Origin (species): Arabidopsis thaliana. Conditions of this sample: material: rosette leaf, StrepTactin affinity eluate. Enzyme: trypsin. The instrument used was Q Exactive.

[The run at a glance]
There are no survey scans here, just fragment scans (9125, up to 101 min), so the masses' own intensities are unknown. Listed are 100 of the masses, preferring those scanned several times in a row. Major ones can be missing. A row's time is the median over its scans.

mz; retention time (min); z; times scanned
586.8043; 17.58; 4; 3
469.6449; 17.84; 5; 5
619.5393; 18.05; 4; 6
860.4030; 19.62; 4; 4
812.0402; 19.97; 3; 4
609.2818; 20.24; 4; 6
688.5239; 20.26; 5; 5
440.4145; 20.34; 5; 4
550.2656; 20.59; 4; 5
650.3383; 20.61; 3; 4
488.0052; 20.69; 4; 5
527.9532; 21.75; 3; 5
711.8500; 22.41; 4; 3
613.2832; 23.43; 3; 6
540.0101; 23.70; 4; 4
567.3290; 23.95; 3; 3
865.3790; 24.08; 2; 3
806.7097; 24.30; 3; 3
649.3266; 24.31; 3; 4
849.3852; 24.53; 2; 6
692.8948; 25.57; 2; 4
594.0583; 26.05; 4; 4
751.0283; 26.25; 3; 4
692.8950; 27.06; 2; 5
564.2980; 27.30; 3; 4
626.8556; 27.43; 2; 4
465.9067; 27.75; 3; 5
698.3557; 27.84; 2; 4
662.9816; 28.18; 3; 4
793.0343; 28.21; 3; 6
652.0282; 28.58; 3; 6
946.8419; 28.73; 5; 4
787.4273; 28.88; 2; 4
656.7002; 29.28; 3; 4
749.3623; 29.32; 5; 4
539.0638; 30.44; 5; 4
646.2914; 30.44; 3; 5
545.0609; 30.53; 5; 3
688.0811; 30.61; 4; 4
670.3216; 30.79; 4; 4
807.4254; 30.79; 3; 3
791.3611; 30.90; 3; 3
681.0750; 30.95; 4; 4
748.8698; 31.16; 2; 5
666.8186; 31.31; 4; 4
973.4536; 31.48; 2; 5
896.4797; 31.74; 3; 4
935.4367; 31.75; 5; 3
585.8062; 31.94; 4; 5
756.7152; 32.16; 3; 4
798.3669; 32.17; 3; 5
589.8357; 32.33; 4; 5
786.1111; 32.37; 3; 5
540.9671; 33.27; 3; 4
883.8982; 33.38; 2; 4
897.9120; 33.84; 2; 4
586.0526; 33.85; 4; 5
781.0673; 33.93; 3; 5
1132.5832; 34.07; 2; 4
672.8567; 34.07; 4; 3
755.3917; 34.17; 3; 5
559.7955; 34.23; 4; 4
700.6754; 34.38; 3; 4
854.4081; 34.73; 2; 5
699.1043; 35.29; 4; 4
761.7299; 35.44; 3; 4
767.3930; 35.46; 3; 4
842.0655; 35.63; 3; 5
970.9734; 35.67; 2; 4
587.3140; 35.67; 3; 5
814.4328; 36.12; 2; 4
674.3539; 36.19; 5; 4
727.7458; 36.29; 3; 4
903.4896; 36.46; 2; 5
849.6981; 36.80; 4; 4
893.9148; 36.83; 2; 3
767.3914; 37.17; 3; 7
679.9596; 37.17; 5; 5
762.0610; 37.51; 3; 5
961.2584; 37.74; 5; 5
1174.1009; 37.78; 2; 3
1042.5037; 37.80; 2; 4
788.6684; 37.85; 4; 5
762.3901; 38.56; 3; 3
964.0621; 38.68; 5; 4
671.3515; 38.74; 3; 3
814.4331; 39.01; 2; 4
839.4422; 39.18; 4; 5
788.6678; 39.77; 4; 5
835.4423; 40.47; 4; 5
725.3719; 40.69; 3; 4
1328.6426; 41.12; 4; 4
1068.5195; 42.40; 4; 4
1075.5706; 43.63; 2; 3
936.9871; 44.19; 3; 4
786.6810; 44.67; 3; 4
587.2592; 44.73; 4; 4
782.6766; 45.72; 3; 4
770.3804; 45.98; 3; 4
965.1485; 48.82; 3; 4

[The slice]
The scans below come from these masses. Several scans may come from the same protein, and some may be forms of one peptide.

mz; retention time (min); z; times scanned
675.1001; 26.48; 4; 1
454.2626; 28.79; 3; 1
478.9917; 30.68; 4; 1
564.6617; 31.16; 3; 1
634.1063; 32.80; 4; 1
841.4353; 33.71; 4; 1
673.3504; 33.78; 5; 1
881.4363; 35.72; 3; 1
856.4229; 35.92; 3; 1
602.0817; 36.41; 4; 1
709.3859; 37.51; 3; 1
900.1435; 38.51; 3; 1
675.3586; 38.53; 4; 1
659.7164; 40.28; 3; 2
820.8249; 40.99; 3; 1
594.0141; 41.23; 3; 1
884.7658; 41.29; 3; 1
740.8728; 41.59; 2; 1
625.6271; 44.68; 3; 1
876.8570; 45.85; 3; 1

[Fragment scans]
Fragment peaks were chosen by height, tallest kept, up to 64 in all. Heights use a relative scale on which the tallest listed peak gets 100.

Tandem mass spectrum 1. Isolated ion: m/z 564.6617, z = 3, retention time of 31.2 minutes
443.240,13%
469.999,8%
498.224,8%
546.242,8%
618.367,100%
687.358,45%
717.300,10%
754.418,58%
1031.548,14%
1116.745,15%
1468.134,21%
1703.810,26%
Peptide call: ALSGQPPLKLPFPGNR, 0.90
Interpreted peaks:
443.240,13% "y4"
469.999,8% "none"
498.224,8% "none"
546.242,8% "none"
618.367,100% "y11 2+"
687.358,45% "y6"
717.300,10% "none"
754.418,58% "y14 2+"
1031.548,14% "none"
1116.745,15% "none"
1468.134,21% "none"
1703.810,26% "none"

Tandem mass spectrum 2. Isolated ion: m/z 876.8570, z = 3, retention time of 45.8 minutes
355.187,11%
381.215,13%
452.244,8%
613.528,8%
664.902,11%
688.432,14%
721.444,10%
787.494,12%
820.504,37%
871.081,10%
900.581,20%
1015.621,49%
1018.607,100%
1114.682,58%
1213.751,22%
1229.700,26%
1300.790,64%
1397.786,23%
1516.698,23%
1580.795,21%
Peptide call: LN(-17.03)GIALRVPTPNVSVVDLVVQVSKK, 0.70
Interpreted peaks:
355.187,11% "none"
381.215,13% "b4"
452.244,8% "b5"
613.528,8% "none"
664.902,11% "none"
688.432,14% "y6"
721.444,10% "b7"
787.494,12% "y7"
820.504,37% "b8"
871.081,10% "none"
900.581,20% "y8"
1015.621,49% "y9"
1018.607,100% "b10"
1114.682,58% "y10"
1213.751,22% "y11"
1229.700,26% "b12"
1300.790,64% "y12"
1397.786,23% "b14-H2O"
1516.698,23% "none"
1580.795,21% "none"

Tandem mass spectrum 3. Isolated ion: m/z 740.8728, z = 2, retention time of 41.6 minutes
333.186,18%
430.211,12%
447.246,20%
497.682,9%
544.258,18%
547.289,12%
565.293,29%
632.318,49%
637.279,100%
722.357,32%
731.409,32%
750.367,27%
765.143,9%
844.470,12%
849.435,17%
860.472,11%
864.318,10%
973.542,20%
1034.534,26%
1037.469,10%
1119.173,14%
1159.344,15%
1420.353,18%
Peptide call: VVDLADIVANNWK, carrying an aluminium ion in place of three protons (+23.958 Da) at an undetermined site, 0.40
Interpreted peaks:
333.186,18% "none"
430.211,12% "y3-NH3"
447.246,20% "none"
497.682,9% "none"
544.258,18% "y4-NH3"
547.289,12% "none"
565.293,29% "none"
632.318,49% "y5"
637.279,100% "b6"
722.357,32% "none"
731.409,32% "none"
750.367,27% "b7"
765.143,9% "none"
844.470,12% "y7"
849.435,17% "b8"
860.472,11% "none"
864.318,10% "none"
973.542,20% "none"
1034.534,26% "none"
1037.469,10% "none"
1119.173,14% "none"
1159.344,15% "none"
1420.353,18% "none"

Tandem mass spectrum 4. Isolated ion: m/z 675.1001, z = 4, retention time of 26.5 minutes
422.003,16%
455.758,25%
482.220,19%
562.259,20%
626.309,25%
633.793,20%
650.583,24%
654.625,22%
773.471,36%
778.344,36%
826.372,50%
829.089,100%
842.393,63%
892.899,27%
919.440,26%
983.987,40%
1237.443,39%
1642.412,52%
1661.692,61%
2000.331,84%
Peptide call: VLDQKFGIIKGTMTTTHSYTGDQR, 0.90
Interpreted peaks:
422.003,16% "none"
455.758,25% "none"
482.220,19% "y8 2+"
562.259,20% "none"
626.309,25% "none"
633.793,20% "y11 2+"
650.583,24% "none"
654.625,22% "none"
773.471,36% "none"
778.344,36% "y14 2+"
826.372,50% "y7"
829.089,100% "y22 3+"
842.393,63% "y15 2+"
892.899,27% "none"
919.440,26% "none"
983.987,40% "y18 2+"
1237.443,39% "none"
1642.412,52% "none"
1661.692,61% "none"
2000.331,84% "none"

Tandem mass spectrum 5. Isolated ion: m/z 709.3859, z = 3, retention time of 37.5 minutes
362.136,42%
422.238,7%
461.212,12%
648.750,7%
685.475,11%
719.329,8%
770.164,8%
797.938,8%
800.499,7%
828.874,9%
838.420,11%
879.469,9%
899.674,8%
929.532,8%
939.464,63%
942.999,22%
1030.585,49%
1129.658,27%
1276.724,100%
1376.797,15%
Peptide call: LQGAYSMVFVTEDKLVAVR, 0.90
Interpreted peaks:
362.136,42% "none"
422.238,7% "none"
461.212,12% "none"
648.750,7% "none"
685.475,11% "y6"
719.329,8% "none"
770.164,8% "none"
797.938,8% "none"
800.499,7% "y7"
828.874,9% "none"
838.420,11% "none"
879.469,9% "none"
899.674,8% "none"
929.532,8% "y8"
939.464,63% "none"
942.999,22% "y17 2+"
1030.585,49% "y9"
1129.658,27% "y10"
1276.724,100% "y11"
1376.797,15% "none"

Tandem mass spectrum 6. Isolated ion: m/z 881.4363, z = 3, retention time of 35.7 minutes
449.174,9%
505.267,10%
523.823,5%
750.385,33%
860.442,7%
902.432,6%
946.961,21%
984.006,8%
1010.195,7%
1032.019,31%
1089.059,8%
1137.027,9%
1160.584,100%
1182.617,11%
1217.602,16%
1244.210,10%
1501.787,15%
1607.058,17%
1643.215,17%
Peptide call: YDSTLGIFDADVK(+57.02)PSGETAISVDGK, 0.25; else YDSTLGIFD(+57.02)ADVKPSGETAISVDGK, 0.05; else YDSTLGIFDAD(+57.02)VKPSGETAISVDGK, 0.05
Interpreted peaks, assuming the first:
449.174,9% "b4-H2O"
505.267,10% "y5"
523.823,5% "none"
750.385,33% "none"
860.442,7% "none"
902.432,6% "y9-NH3"
946.961,21% "y18 2+"
984.006,8% "none"
1010.195,7% "none"
1032.019,31% "y20 2+"
1089.059,8% "none"
1137.027,9% "none"
1160.584,100% "y12"
1182.617,11% "y23 2+"
1217.602,16% "none"
1244.210,10% "none"
1501.787,15% "none"
1607.058,17% "none"
1643.215,17% "none"

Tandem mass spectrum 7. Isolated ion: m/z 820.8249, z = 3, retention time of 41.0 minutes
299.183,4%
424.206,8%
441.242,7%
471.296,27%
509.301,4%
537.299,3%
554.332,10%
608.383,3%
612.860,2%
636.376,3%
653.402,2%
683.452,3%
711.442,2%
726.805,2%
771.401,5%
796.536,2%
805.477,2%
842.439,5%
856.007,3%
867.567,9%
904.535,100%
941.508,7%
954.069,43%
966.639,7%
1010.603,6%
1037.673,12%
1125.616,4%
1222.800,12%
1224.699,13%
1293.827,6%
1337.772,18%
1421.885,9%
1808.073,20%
Peptide call: AAALNIVPTSTGAAK(+57.02)AVALVLPNLK, 0.90
Interpreted peaks:
299.183,4% "none"
424.206,8% "none"
441.242,7% "b5"
471.296,27% "y4"
509.301,4% "none"
537.299,3% "b6-NH3"
554.332,10% "b6"
608.383,3% "none"
612.860,2% "none"
636.376,3% "b7-NH3"
653.402,2% "b7"
683.452,3% "y6"
711.442,2% "y14 2+"
726.805,2% "none"
771.401,5% "none"
796.536,2% "y7"
805.477,2% "y16 2+"
842.439,5% "none"
856.007,3% "y17 2+"
867.567,9% "y8"
904.535,100% "y18 2+"
941.508,7% "none"
954.069,43% "y19 2+"
966.639,7% "y9"
1010.603,6% "y20 2+"
1037.673,12% "y10"
1125.616,4% "none"
1222.800,12% "y11"
1224.699,13% "none"
1293.827,6% "y12"
1337.772,18% "none"
1421.885,9% "y14"
1808.073,20% "y18"

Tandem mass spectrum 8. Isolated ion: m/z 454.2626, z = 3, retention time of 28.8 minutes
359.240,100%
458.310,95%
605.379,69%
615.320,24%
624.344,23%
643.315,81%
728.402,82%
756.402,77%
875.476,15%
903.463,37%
Peptide call: ISRGDGGLFVLAR, 0.90
Interpreted peaks:
359.240,100% "y3"
458.310,95% "y4"
605.379,69% "y5"
615.320,24% "a7"
624.344,23% "y12 2+"
643.315,81% "b7"
728.402,82% "a8"
756.402,77% "b8"
875.476,15% "a9"
903.463,37% "b9"

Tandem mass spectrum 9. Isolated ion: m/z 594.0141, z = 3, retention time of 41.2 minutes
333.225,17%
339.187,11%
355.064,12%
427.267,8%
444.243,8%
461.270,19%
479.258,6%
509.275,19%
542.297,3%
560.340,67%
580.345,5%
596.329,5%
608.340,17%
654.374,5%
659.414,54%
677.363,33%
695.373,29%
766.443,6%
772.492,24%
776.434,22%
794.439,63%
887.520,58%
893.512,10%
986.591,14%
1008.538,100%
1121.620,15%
Peptide call: VPTPNVSVVDLVVQVSK, 0.98
Interpreted peaks:
333.225,17% "none"
339.187,11% "none"
355.064,12% "none"
427.267,8% "none"
444.243,8% "y4-NH3"
461.270,19% "y4"
479.258,6% "none"
509.275,19% "b5"
542.297,3% "none"
560.340,67% "y5"
580.345,5% "a6"
596.329,5% "none"
608.340,17% "b6"
654.374,5% "none"
659.414,54% "y6"
677.363,33% "b7-H2O"
695.373,29% "b7"
766.443,6% "a8"
772.492,24% "y7"
776.434,22% "b8-H2O"
794.439,63% "b8"
887.520,58% "y8"
893.512,10% "b9"
986.591,14% "y9"
1008.538,100% "b10"
1121.620,15% "b11"

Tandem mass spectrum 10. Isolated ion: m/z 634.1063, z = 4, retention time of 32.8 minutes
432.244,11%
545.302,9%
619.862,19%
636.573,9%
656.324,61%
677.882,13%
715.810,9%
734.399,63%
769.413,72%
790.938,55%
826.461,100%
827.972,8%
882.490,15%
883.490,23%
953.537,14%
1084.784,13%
Peptide call: KDSPLDIIAINDTGGVKQASHLLK, 0.90
Interpreted peaks:
432.244,11% "none"
545.302,9% "none"
619.862,19% "y12 2+"
636.573,9% "none"
656.324,61% "b6"
677.882,13% "none"
715.810,9% "none"
734.399,63% "y14 2+"
769.413,72% "b7"
790.938,55% "y15 2+"
826.461,100% "y16 2+"
827.972,8% "none"
882.490,15% "b8"
883.490,23% "none"
953.537,14% "b9"
1084.784,13% "none"

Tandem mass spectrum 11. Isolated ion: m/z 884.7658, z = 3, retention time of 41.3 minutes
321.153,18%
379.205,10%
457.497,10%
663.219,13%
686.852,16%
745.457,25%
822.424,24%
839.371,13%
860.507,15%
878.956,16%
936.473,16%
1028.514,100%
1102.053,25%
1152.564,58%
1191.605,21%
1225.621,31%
Peptide call: GAGYTFGQDIAAQFNHNN(+0.98)GLSLISR, 0.70; else GAGYTFGQDIAAQFN(+0.98)HNNGLSLISR, 0.10; else GAGYTFGQDIAAQFNHN(+0.98)NGLSLISR, 0.05
Interpreted peaks, assuming the first:
321.153,18% "none"
379.205,10% "none"
457.497,10% "none"
663.219,13% "none"
686.852,16% "y12 2+"
745.457,25% "y7"
822.424,24% "none"
839.371,13% "none"
860.507,15% "none"
878.956,16% "none"
936.473,16% "none"
1028.514,100% "y19 2+"
1102.053,25% "y20 2+"
1152.564,58% "y21 2+"
1191.605,21% "none"
1225.621,31% "y11"

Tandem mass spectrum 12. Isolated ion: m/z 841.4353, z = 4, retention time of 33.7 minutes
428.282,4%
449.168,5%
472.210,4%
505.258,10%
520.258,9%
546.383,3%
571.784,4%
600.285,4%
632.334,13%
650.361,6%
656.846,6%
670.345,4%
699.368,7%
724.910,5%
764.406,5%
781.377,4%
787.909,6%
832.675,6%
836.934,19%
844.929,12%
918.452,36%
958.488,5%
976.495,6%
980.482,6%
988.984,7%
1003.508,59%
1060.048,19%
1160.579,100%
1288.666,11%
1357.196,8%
Peptide call: QASHLLKYDSTLGIFDADVKPSGETAISVDGK, 0.90
Interpreted peaks:
428.282,4% "none"
449.168,5% "internal FDAD"
472.210,4% "none"
505.258,10% "y5"
520.258,9% "b5-NH3"
546.383,3% "none"
571.784,4% "y12-H2O 2+"
600.285,4% "none"
632.334,13% "none"
650.361,6% "b6"
656.846,6% "none"
670.345,4% "b12-H2O 2+"
699.368,7% "none"
724.910,5% "none"
764.406,5% "b14 2+"
781.377,4% "none"
787.909,6% "none"
832.675,6% "none"
836.934,19% "parent-H2O 4+"
844.929,12% "y17 2+"
918.452,36% "y18 2+"
958.488,5% "y10-H2O"
976.495,6% "y10"
980.482,6% "none"
988.984,7% "none"
1003.508,59% "y20 2+"
1060.048,19% "y21 2+"
1160.579,100% "y12"
1288.666,11% "y13"
1357.196,8% "y26 2+"

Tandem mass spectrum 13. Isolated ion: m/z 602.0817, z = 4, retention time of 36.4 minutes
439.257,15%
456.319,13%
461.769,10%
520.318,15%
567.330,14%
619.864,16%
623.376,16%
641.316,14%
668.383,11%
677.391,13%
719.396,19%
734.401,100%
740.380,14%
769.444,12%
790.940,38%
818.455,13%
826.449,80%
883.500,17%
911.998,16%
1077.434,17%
Relative to scan 10, this peptide measures about 128.10 Da lighter. The peaks in common include that scan's y12 2+, y14 2+, y15 2+ and y16 2+. Shifted by that mass: scan 10's b7 to 641.316 (b6 here).
Peptide call: DSPLDIIAINDTGGVKQASHLLK, 0.90
Interpreted peaks:
439.257,15% "internal PLDI"
456.319,13% "none"
461.769,10% "none"
520.318,15% "none"
567.330,14% "none"
619.864,16% "y12 2+"
623.376,16% "internal PLDIIA"
641.316,14% "b6"
668.383,11% "none"
677.391,13% "none"
719.396,19% "none"
734.401,100% "y14 2+"
740.380,14% "none"
769.444,12% "none"
790.940,38% "y15 2+"
818.455,13% "none"
826.449,80% "y16 2+"
883.500,17% "none"
911.998,16% "none"
1077.434,17% "none"

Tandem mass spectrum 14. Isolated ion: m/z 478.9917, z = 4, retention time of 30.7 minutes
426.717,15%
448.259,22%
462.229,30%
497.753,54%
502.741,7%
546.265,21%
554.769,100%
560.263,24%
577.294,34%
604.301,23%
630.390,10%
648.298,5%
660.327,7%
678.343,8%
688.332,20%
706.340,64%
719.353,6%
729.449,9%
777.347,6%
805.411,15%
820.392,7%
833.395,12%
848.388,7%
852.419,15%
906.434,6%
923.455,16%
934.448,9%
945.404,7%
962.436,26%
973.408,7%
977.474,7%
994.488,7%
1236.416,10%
Peptide call: KTFAEEVNAAFRDSAEK, 0.90
Interpreted peaks:
426.717,15% "y7 2+"
448.259,22% "b4"
462.229,30% "y8 2+"
497.753,54% "y9 2+"
502.741,7% "none"
546.265,21% "y10-NH3 2+"
554.769,100% "y10 2+"
560.263,24% "b5-NH3"
577.294,34% "b5"
604.301,23% "y11 2+"
630.390,10% "none"
648.298,5% "none"
660.327,7% "y12-NH3 2+"
678.343,8% "a6"
688.332,20% "b6-H2O"
706.340,64% "b6"
719.353,6% "none"
729.449,9% "none"
777.347,6% "none"
805.411,15% "b7"
820.392,7% "none"
833.395,12% "y15-H2O 2+"
848.388,7% "none"
852.419,15% "y7"
906.434,6% "y8-NH3"
923.455,16% "y8"
934.448,9% "none"
945.404,7% "none"
962.436,26% "none"
973.408,7% "none"
977.474,7% "y9-NH3"
994.488,7% "y9"
1236.416,10% "none"

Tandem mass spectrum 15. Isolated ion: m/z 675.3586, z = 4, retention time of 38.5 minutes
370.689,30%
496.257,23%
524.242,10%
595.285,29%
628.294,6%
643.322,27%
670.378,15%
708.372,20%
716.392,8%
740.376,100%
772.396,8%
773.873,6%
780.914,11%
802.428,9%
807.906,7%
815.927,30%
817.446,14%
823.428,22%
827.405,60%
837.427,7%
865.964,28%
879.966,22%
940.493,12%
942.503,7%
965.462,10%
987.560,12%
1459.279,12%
Peptide call: VLEKEAFGLAAKDESGILSPFSFSR, 0.90
Interpreted peaks:
370.689,30% "y6 2+"
496.257,23% "y4"
524.242,10% "none"
595.285,29% "none"
628.294,6% "none"
643.322,27% "y5"
670.378,15% "b6"
708.372,20% "none"
716.392,8% "none"
740.376,100% "y6"
772.396,8% "none"
773.873,6% "none"
780.914,11% "none"
802.428,9% "none"
807.906,7% "none"
815.927,30% "none"
817.446,14% "b7"
823.428,22% "b16 2+"
827.405,60% "y7"
837.427,7% "none"
865.964,28% "none"
879.966,22% "b17 2+"
940.493,12% "y8"
942.503,7% "none"
965.462,10% "none"
987.560,12% "b9"
1459.279,12% "none"

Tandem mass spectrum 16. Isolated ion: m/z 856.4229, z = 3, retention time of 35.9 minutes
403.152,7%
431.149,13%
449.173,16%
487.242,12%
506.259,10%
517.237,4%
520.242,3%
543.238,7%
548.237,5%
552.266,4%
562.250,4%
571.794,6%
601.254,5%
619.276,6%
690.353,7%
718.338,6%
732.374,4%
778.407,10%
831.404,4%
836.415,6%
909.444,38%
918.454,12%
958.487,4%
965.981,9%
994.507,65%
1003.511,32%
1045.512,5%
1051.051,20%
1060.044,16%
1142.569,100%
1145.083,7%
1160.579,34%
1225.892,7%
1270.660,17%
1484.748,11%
Peptide call: unassigned

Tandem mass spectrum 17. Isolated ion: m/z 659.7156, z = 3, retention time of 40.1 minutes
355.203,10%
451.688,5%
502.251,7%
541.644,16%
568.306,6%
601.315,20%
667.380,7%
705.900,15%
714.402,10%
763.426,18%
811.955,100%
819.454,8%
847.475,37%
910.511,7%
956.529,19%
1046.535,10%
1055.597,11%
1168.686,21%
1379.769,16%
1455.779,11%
Peptide call: GLIAPDGGKLVELIVEEPK, 0.99
Interpreted peaks:
355.203,10% "none"
451.688,5% "none"
502.251,7% "y4"
541.644,16% "none"
568.306,6% "internal PDGGKL"
601.315,20% "y5"
667.380,7% "none"
705.900,15% "none"
714.402,10% "y6"
763.426,18% "y14 2+"
811.955,100% "y15 2+"
819.454,8% "none"
847.475,37% "y16 2+"
910.511,7% "none"
956.529,19% "y8"
1046.535,10% "none"
1055.597,11% "y9"
1168.686,21% "y10"
1379.769,16% "none"
1455.779,11% "none"

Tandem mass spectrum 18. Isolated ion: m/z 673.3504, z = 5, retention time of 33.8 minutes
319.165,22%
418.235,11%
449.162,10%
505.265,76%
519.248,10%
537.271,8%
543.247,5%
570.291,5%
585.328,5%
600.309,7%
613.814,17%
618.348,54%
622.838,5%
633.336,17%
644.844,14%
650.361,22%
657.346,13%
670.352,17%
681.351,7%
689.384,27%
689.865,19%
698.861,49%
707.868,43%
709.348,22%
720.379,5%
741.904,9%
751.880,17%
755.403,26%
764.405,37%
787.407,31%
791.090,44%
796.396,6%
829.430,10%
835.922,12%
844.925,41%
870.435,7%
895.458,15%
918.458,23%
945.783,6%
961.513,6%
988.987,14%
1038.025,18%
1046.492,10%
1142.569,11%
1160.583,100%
Same neutral mass as scan 12, at another charge and at about the same time. Recurring here: that scan's b6, b14 2+, y5, y12, y17 2+ and y18 2+.
Peptide call: QASHLLKYDSTLGIFDADVKPSGETAISVDGK, 0.90
Interpreted peaks:
319.165,22% "y3"
418.235,11% "y4"
449.162,10% "none"
505.265,76% "y5"
519.248,10% "none"
537.271,8% "b5"
543.247,5% "none"
570.291,5% "none"
585.328,5% "none"
600.309,7% "none"
613.814,17% "b11-H2O 2+"
618.348,54% "y6"
622.838,5% "none"
633.336,17% "b6-NH3"
644.844,14% "y13 2+"
650.361,22% "b6"
657.346,13% "none"
670.352,17% "b12-H2O 2+"
681.351,7% "none"
689.384,27% "y7"
689.865,19% "none"
698.861,49% "b13-H2O 2+"
707.868,43% "b13 2+"
709.348,22% "none"
720.379,5% "none"
741.904,9% "none"
751.880,17% "y15 2+"
755.403,26% "b14-H2O 2+"
764.405,37% "b14 2+"
787.407,31% "y16 2+"
791.090,44% "none"
796.396,6% "none"
829.430,10% "b15-NH3 2+"
835.922,12% "y17-H2O 2+"
844.925,41% "y17 2+"
870.435,7% "none"
895.458,15% "b16 2+"
918.458,23% "y18 2+"
945.783,6% "none"
961.513,6% "none"
988.987,14% "none"
1038.025,18% "b19 2+"
1046.492,10% "y11-NH3"
1142.569,11% "y12-H2O"
1160.583,100% "y12"

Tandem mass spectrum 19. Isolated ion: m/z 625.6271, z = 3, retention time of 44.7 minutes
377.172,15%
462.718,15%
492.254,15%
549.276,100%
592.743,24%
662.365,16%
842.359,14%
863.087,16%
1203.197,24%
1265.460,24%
Peptide call: RTSFGYDQEARESSGGK, 0.30
Interpreted peaks:
377.172,15% "none"
462.718,15% "none"
492.254,15% "b4"
549.276,100% "b5"
592.743,24% "none"
662.365,16% "none"
842.359,14% "none"
863.087,16% "none"
1203.197,24% "none"
1265.460,24% "none"

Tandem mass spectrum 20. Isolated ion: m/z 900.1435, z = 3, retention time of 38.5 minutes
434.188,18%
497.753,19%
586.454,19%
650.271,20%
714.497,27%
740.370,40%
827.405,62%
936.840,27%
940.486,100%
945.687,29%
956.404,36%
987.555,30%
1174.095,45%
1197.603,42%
Same neutral mass as scan 15, in a different charge state and at about the same time. Shared peaks include scan 15's b9, y6, y7 and y8.
Peptide call: VLEKEAFGLAAKDESGILSPFSFSR, 0.60
Interpreted peaks:
434.188,18% "none"
497.753,19% "none"
586.454,19% "none"
650.271,20% "none"
714.497,27% "none"
740.370,40% "y6"
827.405,62% "y7"
936.840,27% "none"
940.486,100% "y8"
945.687,29% "none"
956.404,36% "none"
987.555,30% "b9"
1174.095,45% "none"
1197.603,42% "y11"

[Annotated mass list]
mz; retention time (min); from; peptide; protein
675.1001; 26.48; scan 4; VLDQKFGIIKGTMTTTHSYTGDQR; GAPA1 (or a close relative)
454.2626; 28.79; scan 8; ISRGDGGLFVLAR; PAP3
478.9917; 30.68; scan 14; KTFAEEVNAAFRDSAEK; GAPA1
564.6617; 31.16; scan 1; ALSGQPPLKLPFPGNR; PAP3
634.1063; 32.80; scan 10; KDSPLDIIAINDTGGVKQASHLLK; GAPA1
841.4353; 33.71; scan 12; QASHLLKYDSTLGIFDADVKPSGETAISVDGK; GAPA1
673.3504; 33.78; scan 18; QASHLLKYDSTLGIFDADVKPSGETAISVDGK; GAPA1
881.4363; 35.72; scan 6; YDSTLGIFDADVK(+57.02)PSGETAISVDGK (only a guess); GAPA1, if the peptide is right
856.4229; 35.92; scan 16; unassigned; -
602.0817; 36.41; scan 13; DSPLDIIAINDTGGVKQASHLLK; GAPA1
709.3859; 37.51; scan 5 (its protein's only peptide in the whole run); LQGAYSMVFVTEDKLVAVR; ASE2 (or a close relative) (rests on one peptide)
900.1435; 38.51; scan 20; VLEKEAFGLAAKDESGILSPFSFSR (uncertain); CAD7, if the peptide is right
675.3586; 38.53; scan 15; VLEKEAFGLAAKDESGILSPFSFSR; CAD7
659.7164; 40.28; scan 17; GLIAPDGGKLVELIVEEPK; APS1
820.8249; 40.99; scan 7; AAALNIVPTSTGAAK(+57.02)AVALVLPNLK; GAPA1 (or a close relative)
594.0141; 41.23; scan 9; VPTPNVSVVDLVVQVSK; GAPA1 (or a close relative)
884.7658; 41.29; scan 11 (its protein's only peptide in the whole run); GAGYTFGQDIAAQFNHNN(+0.98)GLSLISR (site uncertain); PP2A2 (rests on one peptide)
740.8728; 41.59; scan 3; VVDLADIVANNWK plus an aluminium ion in place of three protons (+23.958 Da), site not determined (only a guess); GAPA1 (or a close relative), if the peptide is right
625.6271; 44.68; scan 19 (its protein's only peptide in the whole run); RTSFGYDQEARESSGGK (only a guess); IQD32, if the peptide is right (rests on one peptide)
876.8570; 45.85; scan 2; LN(-17.03)GIALRVPTPNVSVVDLVVQVSKK (uncertain); GAPA1 (or a close relative), if the peptide is right

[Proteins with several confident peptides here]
- Scans 1 and 8: 2 peptides of Probable plastid-lipid-associated protein 3, chloroplastic (PAP3, O82291). These scans cover residues 325-340 and 356-368 of its 376 residues.
- Scans 4, 7, 9, 10, 12, 13, 14 and 18: 7 peptides of Glyceraldehyde-3-phosphate dehydrogenase GAPA1, chloroplastic (GAPA1, P25856). These scans cover residues 84-132, 224-247, 261-285 and 295-328 of its 396 residues. 3 of the peptides could also come from a close relative. Scans 2, 3 and 6 may belong here too.